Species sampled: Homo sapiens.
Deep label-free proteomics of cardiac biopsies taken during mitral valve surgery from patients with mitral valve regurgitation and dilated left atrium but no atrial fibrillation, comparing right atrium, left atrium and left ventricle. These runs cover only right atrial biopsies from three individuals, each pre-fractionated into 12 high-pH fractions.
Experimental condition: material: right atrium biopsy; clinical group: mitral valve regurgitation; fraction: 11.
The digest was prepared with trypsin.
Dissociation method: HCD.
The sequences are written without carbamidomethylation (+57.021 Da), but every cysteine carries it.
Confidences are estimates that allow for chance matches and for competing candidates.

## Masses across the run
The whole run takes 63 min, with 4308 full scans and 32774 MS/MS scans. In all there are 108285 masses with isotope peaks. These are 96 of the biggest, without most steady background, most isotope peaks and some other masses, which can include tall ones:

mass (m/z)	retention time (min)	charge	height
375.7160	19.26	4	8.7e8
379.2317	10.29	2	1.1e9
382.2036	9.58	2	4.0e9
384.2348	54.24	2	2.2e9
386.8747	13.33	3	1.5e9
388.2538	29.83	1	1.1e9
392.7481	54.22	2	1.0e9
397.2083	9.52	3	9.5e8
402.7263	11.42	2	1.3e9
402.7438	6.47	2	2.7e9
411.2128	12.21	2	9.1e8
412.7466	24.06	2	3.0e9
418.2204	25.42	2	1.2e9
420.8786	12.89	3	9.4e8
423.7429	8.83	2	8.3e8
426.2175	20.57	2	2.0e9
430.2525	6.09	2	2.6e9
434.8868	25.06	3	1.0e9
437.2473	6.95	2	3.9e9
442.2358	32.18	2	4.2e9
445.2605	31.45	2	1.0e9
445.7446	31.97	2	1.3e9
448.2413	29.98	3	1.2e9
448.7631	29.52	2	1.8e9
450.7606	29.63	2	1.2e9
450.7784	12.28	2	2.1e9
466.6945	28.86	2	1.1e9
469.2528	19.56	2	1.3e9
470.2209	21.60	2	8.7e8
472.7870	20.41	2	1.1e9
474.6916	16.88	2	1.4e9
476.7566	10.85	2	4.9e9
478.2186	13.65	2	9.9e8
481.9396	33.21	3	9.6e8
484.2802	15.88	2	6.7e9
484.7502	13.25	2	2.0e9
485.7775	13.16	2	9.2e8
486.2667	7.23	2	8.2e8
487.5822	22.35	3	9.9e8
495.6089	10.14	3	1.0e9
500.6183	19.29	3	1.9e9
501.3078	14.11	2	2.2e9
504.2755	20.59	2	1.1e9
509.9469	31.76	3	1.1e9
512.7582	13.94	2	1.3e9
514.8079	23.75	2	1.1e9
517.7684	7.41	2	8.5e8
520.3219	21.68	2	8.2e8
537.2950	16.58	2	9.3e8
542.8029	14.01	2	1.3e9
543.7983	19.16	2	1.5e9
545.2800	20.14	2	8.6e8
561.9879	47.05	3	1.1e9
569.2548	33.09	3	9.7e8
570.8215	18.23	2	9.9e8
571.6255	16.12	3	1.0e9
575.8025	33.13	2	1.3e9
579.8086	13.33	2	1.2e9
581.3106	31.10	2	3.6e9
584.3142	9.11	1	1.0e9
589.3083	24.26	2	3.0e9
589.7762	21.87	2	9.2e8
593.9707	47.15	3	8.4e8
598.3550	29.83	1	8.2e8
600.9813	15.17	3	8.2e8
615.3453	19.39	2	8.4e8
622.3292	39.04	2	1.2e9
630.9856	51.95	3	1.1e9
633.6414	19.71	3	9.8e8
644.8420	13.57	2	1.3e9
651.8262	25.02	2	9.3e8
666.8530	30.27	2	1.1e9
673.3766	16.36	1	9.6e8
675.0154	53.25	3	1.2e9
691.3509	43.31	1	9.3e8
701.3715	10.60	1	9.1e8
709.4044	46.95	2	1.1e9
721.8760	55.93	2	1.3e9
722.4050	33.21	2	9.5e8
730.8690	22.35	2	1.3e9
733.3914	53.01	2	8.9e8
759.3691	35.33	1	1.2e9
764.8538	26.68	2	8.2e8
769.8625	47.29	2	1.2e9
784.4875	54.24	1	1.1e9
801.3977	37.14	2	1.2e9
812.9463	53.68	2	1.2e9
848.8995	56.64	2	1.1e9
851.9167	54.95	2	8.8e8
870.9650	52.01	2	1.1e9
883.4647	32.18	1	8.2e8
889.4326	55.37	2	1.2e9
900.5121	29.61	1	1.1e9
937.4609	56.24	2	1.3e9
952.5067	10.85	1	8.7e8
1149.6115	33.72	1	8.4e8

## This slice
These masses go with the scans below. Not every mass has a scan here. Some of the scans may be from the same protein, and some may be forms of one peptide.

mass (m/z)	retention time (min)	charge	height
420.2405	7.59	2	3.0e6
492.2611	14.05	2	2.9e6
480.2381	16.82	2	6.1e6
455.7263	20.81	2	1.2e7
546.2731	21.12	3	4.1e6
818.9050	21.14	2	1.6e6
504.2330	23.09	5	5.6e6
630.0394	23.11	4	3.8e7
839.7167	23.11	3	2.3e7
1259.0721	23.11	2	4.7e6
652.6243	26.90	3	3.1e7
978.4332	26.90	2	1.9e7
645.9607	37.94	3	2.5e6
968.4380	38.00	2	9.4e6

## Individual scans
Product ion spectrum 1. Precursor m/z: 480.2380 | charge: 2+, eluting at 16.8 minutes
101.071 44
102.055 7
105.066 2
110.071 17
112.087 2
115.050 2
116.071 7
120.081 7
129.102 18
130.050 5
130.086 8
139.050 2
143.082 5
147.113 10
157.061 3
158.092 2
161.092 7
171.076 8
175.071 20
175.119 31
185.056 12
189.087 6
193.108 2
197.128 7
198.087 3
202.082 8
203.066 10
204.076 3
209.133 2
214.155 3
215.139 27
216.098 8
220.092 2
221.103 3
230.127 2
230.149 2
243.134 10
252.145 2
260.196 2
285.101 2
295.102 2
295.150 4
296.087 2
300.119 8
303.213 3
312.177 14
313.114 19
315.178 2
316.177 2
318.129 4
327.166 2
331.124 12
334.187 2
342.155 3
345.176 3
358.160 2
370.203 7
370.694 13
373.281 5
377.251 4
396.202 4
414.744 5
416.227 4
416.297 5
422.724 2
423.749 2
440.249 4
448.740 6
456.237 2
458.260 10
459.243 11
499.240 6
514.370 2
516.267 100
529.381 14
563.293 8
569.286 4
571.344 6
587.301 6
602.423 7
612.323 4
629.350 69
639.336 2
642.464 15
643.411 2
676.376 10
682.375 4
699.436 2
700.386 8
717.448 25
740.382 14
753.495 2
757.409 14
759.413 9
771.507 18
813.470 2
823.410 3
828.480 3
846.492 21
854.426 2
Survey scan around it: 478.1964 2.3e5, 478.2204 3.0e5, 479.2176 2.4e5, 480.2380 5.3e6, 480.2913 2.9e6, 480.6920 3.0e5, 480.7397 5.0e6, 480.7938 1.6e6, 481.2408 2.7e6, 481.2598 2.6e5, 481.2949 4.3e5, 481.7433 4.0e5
Peak identities: {"175.12": "y1", "312.18": "y2", "459.24": "y3", "516.27": "y4", "629.35": "y5", "315.18": "y5++", "757.41": "y6", "422.72": "y7++", "203.07": "b2", "331.12": "b3", "158.09": "y1-NH3", "295.15": "y2-NH3", "499.24": "y4-NH3", "612.32": "y5-NH3", "740.38": "y6-NH3", "370.69": "y6-NH3++", "185.06": "b2-H2O", "313.11": "b3-H2O", "175.07": "a2", "198.09": "int SQ-H2O", "216.10": "int SQ", "342.16": "int GFH", "101.07": "imm(Q)", "110.07": "imm(H)", "112.09": "imm(R-NH3)", "120.08": "imm(F)"}
Leading candidate: DSQLGFHR 99%
Protein: RCC1-like G exchanging factor-like protein (RCC1L, Q96I51)

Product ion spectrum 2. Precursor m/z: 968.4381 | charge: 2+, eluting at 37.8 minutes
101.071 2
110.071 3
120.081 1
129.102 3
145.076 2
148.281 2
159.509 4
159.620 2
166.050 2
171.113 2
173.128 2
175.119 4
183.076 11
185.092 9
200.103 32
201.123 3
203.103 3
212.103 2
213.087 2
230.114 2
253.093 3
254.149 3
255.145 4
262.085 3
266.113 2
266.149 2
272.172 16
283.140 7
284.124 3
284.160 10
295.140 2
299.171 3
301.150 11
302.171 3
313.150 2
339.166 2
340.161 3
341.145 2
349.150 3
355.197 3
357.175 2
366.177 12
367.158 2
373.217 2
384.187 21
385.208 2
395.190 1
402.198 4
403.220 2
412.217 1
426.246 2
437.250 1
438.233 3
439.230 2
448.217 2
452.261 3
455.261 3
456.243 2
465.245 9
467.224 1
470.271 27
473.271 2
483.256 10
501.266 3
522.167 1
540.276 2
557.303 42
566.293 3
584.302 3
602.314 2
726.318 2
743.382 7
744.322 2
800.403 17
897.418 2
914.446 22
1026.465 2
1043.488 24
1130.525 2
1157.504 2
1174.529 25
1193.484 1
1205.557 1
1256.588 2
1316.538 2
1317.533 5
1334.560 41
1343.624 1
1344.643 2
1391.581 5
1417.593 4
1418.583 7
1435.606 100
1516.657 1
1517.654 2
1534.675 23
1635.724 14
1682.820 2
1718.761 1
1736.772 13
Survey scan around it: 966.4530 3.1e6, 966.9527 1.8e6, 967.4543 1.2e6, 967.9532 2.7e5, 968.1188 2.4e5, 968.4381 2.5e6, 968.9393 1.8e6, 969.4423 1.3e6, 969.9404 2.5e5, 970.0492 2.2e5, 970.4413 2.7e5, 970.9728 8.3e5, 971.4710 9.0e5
Peak identities: {"175.12": "y1", "272.17": "y2", "373.22": "y3", "470.27": "y4", "557.30": "y5", "743.38": "y6", "800.40": "y7", "914.45": "y8", "1043.49": "y9", "1174.53": "y10", "1334.56": "y11", "1435.61": "y12", "1534.68": "y13", "1635.72": "y14", "1736.77": "y15", "200.10": "b2", "301.15": "b3", "402.20": "b4", "501.27": "b5", "602.31": "b6", "1193.48": "b11", "255.15": "y2-NH3", "452.26": "y4-H2O", "540.28": "y5-NH3", "897.42": "y8-NH3", "1026.47": "y9-NH3", "1157.50": "y10-NH3", "1316.54": "y11-H2O", "1317.53": "y11-NH3", "1417.59": "y12-H2O", "1418.58": "y12-NH3", "1516.66": "y13-H2O", "1517.65": "y13-NH3", "1718.76": "y15-H2O", "183.08": "b2-NH3", "283.14": "b3-H2O", "284.12": "b3-NH3", "384.19": "b4-H2O", "483.26": "b5-H2O", "584.30": "b6-H2O", "473.27": "a5", "173.13": "int TV-CO", "185.09": "int SP", "201.12": "int TV", "203.10": "int TT", "212.10": "int QT-H2O", "230.11": "int QT", "262.09": "int TC", "284.16": "int TTV-H2O", "302.17": "int TTV", "403.22": "int TTVT", "522.17": "int TCME", "101.07": "imm(Q)"}
Leading candidate: AQTTVTCMENGWSPTPR 99%
Protein: Complement factor H (CFH, P08603)

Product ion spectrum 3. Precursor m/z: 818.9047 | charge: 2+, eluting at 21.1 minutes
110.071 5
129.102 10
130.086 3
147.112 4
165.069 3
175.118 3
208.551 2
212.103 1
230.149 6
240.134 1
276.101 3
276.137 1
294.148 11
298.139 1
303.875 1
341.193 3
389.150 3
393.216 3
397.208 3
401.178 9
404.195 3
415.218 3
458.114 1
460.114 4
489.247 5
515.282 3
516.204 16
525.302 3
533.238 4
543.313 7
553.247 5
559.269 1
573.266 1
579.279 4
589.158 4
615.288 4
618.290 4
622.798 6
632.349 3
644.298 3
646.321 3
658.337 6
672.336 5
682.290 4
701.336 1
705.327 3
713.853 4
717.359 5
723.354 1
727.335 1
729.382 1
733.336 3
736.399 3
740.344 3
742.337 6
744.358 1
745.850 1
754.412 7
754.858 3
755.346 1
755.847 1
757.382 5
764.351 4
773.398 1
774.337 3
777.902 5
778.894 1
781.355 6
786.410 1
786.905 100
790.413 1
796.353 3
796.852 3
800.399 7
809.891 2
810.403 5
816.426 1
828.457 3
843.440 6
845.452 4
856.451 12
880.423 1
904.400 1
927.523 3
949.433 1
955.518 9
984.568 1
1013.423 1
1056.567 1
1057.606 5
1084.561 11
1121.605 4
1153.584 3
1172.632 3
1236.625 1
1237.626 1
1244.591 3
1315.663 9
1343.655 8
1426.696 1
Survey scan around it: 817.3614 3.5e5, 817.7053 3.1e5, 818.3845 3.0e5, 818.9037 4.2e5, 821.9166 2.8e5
Peak identities: {"147.11": "y1", "294.15": "y2", "393.22": "y3", "553.25": "y4", "682.29": "y5", "781.36": "y6", "880.42": "y7", "1121.61": "y9", "1236.63": "y10", "401.18": "b3", "516.20": "b4", "644.30": "b5", "757.38": "b6", "856.45": "b7", "955.52": "b8", "1084.56": "b9", "1244.59": "b10", "622.80": "b10++", "1343.66": "b11", "672.34": "b11++", "745.85": "b12++", "129.10": "y1-H2O", "130.09": "y1-NH3", "230.15": "y2-CH4SO", "276.14": "y2-H2O", "489.25": "y4-CH4SO", "618.29": "y5-CH4SO", "717.36": "y6-CH4SO", "816.43": "y7-CH4SO", "1057.61": "y9-CH4SO", "1172.63": "y10-CH4SO", "1426.70": "b12-CH4SO", "729.38": "a6", "828.46": "a7", "927.52": "a8", "1056.57": "a9", "1315.66": "a11", "786.91": "p-CH4SO++", "809.89": "p-H2O++", "389.15": "int VEC", "1237.63": "y10 isotope"}
Leading candidate: REDDKLVVECVM[+15.9949]K 99%
Protein: Fatty acid-binding protein, adipocyte (FABP4, P15090)

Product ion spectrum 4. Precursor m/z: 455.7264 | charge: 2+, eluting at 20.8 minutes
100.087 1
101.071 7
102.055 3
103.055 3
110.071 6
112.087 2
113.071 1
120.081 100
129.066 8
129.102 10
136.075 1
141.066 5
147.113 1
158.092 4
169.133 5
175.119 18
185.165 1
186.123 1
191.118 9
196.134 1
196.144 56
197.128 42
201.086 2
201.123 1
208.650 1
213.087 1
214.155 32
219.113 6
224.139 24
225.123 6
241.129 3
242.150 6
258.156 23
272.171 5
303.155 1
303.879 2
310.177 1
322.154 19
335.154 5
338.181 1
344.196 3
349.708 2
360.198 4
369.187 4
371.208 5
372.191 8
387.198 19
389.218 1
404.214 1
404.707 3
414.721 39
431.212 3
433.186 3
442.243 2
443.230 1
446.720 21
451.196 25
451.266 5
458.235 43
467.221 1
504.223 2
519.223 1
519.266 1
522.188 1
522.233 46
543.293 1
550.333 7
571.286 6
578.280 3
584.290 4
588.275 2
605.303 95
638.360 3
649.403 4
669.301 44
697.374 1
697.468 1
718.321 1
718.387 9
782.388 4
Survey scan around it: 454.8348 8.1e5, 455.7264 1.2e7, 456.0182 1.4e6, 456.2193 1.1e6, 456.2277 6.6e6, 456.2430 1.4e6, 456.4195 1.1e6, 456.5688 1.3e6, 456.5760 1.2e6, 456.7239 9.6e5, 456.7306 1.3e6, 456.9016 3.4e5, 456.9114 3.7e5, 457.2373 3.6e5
Peak identities: {"175.12": "y1", "322.15": "y2", "451.20": "y3", "522.23": "y4", "669.30": "y5", "335.15": "y5++", "782.39": "y6", "242.15": "b2", "389.22": "b3", "158.09": "y1-NH3", "258.16": "y2-CH4SO", "387.20": "y3-CH4SO", "433.19": "y3-H2O", "458.24": "y4-CH4SO", "504.22": "y4-H2O", "605.30": "y5-CH4SO", "303.16": "y5-CH4SO++", "718.39": "y6-CH4SO", "224.14": "b2-H2O", "225.12": "b2-NH3", "371.21": "b3-H2O", "372.19": "b3-NH3", "442.24": "b4-H2O", "443.23": "b4-NH3", "571.29": "b5-H2O", "718.32": "b6-H2O", "101.07": "a1", "214.16": "a2", "446.72": "p-H2O++", "191.12": "int FA-CO", "201.09": "int AE", "219.11": "int FA", "102.06": "imm(E)", "112.09": "imm(R-NH3)", "120.08": "imm(F)"}
Leading candidate: QLFAEM[+15.9949]R 99%
Protein: Dystrobrevin alpha (DTNA, Q9Y4J8)

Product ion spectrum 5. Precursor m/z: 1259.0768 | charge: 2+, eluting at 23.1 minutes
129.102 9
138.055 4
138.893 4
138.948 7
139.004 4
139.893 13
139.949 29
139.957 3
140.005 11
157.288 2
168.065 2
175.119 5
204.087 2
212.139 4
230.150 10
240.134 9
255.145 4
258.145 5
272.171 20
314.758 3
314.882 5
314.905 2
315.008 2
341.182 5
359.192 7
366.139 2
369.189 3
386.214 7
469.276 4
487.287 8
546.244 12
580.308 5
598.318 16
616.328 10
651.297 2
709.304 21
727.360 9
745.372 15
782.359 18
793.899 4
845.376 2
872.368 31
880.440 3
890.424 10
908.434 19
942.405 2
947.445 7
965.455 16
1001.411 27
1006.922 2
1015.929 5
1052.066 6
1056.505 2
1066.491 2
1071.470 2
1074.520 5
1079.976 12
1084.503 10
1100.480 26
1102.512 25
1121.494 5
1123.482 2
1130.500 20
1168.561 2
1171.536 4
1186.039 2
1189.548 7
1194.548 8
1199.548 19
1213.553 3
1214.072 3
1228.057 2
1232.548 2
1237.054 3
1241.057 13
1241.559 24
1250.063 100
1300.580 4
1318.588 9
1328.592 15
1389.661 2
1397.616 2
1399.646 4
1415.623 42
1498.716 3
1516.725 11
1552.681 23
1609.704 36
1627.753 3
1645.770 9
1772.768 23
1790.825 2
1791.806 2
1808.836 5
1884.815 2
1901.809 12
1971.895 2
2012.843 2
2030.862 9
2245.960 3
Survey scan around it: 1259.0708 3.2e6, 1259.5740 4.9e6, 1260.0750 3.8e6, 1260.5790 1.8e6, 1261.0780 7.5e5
Peak identities: {"175.12": "y1", "272.17": "y2", "386.21": "y3", "546.24": "y4", "709.30": "y5", "872.37": "y6", "1001.41": "y7", "1100.48": "y8", "1199.55": "y9", "1328.59": "y10", "1415.62": "y11", "1552.68": "y12", "1609.70": "y13", "1772.77": "y14", "1901.81": "y15", "2030.86": "y16", "1015.93": "y16++", "1079.98": "y17++", "1130.50": "y18++", "1194.55": "y19++", "258.15": "b2", "359.19": "b3", "487.29": "b4", "616.33": "b5", "745.37": "b6", "908.43": "b7", "965.46": "b8", "1102.51": "b9", "1189.55": "b10", "1318.59": "b11", "1516.73": "b13", "1645.77": "b14", "1808.84": "b15", "1971.90": "b16", "2245.96": "b18", "1123.48": "b18++", "255.15": "y2-NH3", "369.19": "y3-NH3", "1397.62": "y11-H2O", "942.41": "y15-H2O++", "2012.84": "y16-H2O", "1006.92": "y16-H2O++", "1071.47": "y17-NH3++", "1121.49": "y18-H2O++", "1186.04": "y19-NH3++", "240.13": "b2-H2O", "341.18": "b3-H2O", "469.28": "b4-H2O", "598.32": "b5-H2O", "727.36": "b6-H2O", "890.42": "b7-H2O", "947.45": "b8-H2O", "1084.50": "b9-H2O", "1171.54": "b10-H2O", "1300.58": "b11-H2O", "1399.65": "b12-H2O", "1498.72": "b13-H2O", "1627.75": "b14-H2O", "1790.83": "b15-H2O", "1791.81": "b15-NH3", "230.15": "a2", "880.44": "a7", "1074.52": "a9", "1250.06": "p-H2O++"}
Leading candidate: EKTKEEYGHSEVVEYYCNPR 99%
Protein: Complement factor H (CFH, P08603)

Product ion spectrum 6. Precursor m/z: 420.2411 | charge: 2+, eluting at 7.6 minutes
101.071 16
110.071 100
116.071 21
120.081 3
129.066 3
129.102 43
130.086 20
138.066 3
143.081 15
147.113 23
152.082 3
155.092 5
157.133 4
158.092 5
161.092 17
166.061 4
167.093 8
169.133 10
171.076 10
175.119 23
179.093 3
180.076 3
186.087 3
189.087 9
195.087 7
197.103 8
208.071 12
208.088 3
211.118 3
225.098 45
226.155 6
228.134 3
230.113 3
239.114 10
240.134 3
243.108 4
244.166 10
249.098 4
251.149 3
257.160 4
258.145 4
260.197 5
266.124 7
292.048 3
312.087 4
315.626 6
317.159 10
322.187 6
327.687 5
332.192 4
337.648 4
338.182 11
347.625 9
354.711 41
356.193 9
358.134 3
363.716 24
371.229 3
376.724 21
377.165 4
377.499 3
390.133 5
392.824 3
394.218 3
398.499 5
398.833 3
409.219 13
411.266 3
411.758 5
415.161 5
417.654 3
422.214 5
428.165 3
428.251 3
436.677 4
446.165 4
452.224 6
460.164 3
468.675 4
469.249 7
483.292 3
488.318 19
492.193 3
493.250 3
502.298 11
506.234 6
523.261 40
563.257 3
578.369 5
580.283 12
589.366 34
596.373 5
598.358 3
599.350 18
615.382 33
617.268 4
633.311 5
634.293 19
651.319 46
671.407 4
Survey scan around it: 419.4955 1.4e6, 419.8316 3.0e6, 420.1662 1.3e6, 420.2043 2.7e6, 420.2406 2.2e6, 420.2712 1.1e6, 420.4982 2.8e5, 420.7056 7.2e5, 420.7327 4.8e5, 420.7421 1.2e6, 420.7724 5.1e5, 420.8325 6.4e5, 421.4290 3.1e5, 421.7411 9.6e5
Peak identities: {"147.11": "y1", "260.20": "y2", "502.30": "y4", "615.38": "y5", "376.72": "y6++", "225.10": "b2", "338.18": "b3", "452.22": "b4", "580.28": "b5", "129.10": "y1-H2O", "130.09": "y1-NH3", "371.23": "y3-NH3", "598.36": "y5-NH3", "563.26": "b5-NH3", "197.10": "a2", "356.19": "int LNQ", "493.25": "int HLNQ", "101.07": "imm(Q)", "110.07": "imm(H)"}
Leading candidate: SHLNQLK 99%
Protein: Isoform 6 of tRNA dimethylallyltransferase (TRIT1, Q9H3H1-6) (or a close relative)

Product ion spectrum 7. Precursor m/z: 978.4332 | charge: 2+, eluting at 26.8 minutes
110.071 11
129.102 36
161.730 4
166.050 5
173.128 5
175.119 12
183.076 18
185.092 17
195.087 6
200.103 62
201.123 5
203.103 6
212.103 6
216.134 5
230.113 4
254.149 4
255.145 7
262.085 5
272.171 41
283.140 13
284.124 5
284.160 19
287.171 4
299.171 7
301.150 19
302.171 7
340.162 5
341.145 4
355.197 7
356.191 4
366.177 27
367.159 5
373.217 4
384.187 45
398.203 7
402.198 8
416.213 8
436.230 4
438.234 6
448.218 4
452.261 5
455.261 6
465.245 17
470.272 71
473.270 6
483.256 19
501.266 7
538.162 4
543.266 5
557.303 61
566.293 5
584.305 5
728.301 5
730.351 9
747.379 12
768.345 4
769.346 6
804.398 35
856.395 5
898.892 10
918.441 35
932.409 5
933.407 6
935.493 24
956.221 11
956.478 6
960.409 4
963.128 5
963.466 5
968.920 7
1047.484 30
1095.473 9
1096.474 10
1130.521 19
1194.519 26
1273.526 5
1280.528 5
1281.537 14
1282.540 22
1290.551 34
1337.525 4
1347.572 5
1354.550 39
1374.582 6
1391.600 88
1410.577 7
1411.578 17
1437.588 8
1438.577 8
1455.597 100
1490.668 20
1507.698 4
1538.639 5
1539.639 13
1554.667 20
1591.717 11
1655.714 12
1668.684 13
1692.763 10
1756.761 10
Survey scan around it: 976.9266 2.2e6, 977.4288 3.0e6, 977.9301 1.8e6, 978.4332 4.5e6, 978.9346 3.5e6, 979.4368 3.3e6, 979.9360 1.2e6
Compared with scan 2, this peptide measures about 19.99 Da heavier. Recurring here: scan 2's b3, b4, b5, y1, y2, y3, y4 and y5. Shifted by that mass: scan 2's y10 to 1194.52, y11 to 1354.55, y12 to 1455.60, y13 to 1554.67, y14 to 1655.71.
Peak identities: {"175.12": "y1", "272.17": "y2", "373.22": "y3", "470.27": "y4", "557.30": "y5", "747.38": "y6", "804.40": "y7", "918.44": "y8", "1047.48": "y9", "1194.52": "y10", "1354.55": "y11", "1455.60": "y12", "728.30": "y12++", "1554.67": "y13", "1655.71": "y14", "1756.76": "y15", "200.10": "b2", "301.15": "b3", "402.20": "b4", "501.27": "b5", "255.15": "y2-NH3", "356.19": "y3-NH3", "452.26": "y4-H2O", "730.35": "y6-NH3", "1130.52": "y10-CH4SO", "1290.55": "y11-CH4SO", "1337.53": "y11-NH3", "1391.60": "y12-CH4SO", "1437.59": "y12-H2O", "1438.58": "y12-NH3", "1490.67": "y13-CH4SO", "1591.72": "y14-CH4SO", "1692.76": "y15-CH4SO", "183.08": "b2-NH3", "283.14": "b3-H2O", "284.12": "b3-NH3", "384.19": "b4-H2O", "483.26": "b5-H2O", "584.31": "b6-H2O", "473.27": "a5", "173.13": "int TV-CO", "185.09": "int SP", "201.12": "int TV", "203.10": "int TT", "212.10": "int QT-H2O", "230.11": "int QT", "262.09": "int TC", "284.16": "int TTV-H2O", "302.17": "int TTV", "538.16": "int TCM[+15.9949]E"}
Leading candidate: AQTTVTCM[+15.9949]ENGW[+3.9949]SPTPR 90%
Protein: Complement factor H (CFH, P08603)

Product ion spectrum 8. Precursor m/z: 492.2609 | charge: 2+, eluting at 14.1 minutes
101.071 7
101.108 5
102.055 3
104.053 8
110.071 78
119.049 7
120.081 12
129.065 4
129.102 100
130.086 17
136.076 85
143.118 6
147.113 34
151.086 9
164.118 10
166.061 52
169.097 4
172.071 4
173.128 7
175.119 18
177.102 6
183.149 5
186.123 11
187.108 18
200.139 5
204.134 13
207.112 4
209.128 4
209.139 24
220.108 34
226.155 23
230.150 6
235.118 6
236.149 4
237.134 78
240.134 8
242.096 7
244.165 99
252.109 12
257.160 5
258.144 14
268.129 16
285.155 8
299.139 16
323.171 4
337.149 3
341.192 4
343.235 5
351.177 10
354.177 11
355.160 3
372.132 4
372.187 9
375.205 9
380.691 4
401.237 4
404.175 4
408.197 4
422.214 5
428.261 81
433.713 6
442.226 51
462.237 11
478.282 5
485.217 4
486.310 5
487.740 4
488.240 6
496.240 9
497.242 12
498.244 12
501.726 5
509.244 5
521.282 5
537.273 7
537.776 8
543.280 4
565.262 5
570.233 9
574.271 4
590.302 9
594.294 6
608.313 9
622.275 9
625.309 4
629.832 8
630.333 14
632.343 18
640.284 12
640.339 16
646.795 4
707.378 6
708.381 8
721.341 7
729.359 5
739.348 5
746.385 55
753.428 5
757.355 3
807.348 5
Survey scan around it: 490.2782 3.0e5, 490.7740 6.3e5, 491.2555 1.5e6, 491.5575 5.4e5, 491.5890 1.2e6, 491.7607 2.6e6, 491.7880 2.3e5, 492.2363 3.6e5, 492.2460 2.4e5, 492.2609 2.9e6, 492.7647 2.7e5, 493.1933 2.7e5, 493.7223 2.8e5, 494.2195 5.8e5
Peak identities: {"147.11": "y1", "244.17": "y2", "375.21": "y3", "462.24": "y4", "632.34": "y6", "746.39": "y7", "442.23": "y8++", "237.13": "b2", "351.18": "b3", "408.20": "b4", "521.28": "b5", "608.31": "b6", "739.35": "b7", "129.10": "y1-H2O", "130.09": "y1-NH3", "226.16": "y2-H2O", "729.36": "y7-NH3", "433.71": "y8-NH3++", "590.30": "b6-H2O", "721.34": "b7-H2O", "209.14": "a2", "240.13": "int GIS-H2O", "258.14": "int GIS", "285.16": "int NGI", "372.19": "int NGIS", "422.21": "int HNGI", "101.11": "imm(K)", "104.05": "imm(M)", "110.07": "imm(H)"}
Leading candidate: VHNGISMPK isolated at M+1 99%
Protein: Fibronectin type III and SPRY domain-containing protein 2 (FSD2, A1L4K1)

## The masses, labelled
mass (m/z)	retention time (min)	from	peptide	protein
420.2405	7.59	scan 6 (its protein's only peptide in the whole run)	SHLNQLK	TRIT1 (or a close relative) (rests on one peptide)
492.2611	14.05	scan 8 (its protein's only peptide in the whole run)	VHNGISMPK isolated at M+1	FSD2 (rests on one peptide)
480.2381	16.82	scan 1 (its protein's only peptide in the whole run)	DSQLGFHR	RCC1L (rests on one peptide)
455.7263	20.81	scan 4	QLFAEM[+15.9949]R	DTNA
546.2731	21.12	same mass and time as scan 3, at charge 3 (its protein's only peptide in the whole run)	REDDKLVVECVM[+15.9949]K	FABP4 (rests on one peptide)
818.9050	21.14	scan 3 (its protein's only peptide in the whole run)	REDDKLVVECVM[+15.9949]K	FABP4 (rests on one peptide)
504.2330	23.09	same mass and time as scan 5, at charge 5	EKTKEEYGHSEVVEYYCNPR	CFH
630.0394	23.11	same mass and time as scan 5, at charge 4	EKTKEEYGHSEVVEYYCNPR	CFH
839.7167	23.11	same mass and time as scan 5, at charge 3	EKTKEEYGHSEVVEYYCNPR	CFH
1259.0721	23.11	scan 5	EKTKEEYGHSEVVEYYCNPR	CFH
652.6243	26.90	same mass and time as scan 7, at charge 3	AQTTVTCM[+15.9949]ENGW[+3.9949]SPTPR	CFH
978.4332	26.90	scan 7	AQTTVTCM[+15.9949]ENGW[+3.9949]SPTPR	CFH
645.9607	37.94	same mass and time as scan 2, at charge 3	AQTTVTCMENGWSPTPR	CFH
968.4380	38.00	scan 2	AQTTVTCMENGWSPTPR	CFH

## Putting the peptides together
- Scans 2, 5 and 7: 2 peptides of Complement factor H (CFH, P08603). These scans cover residues 425-441 and 643-662 of its 1231 residues.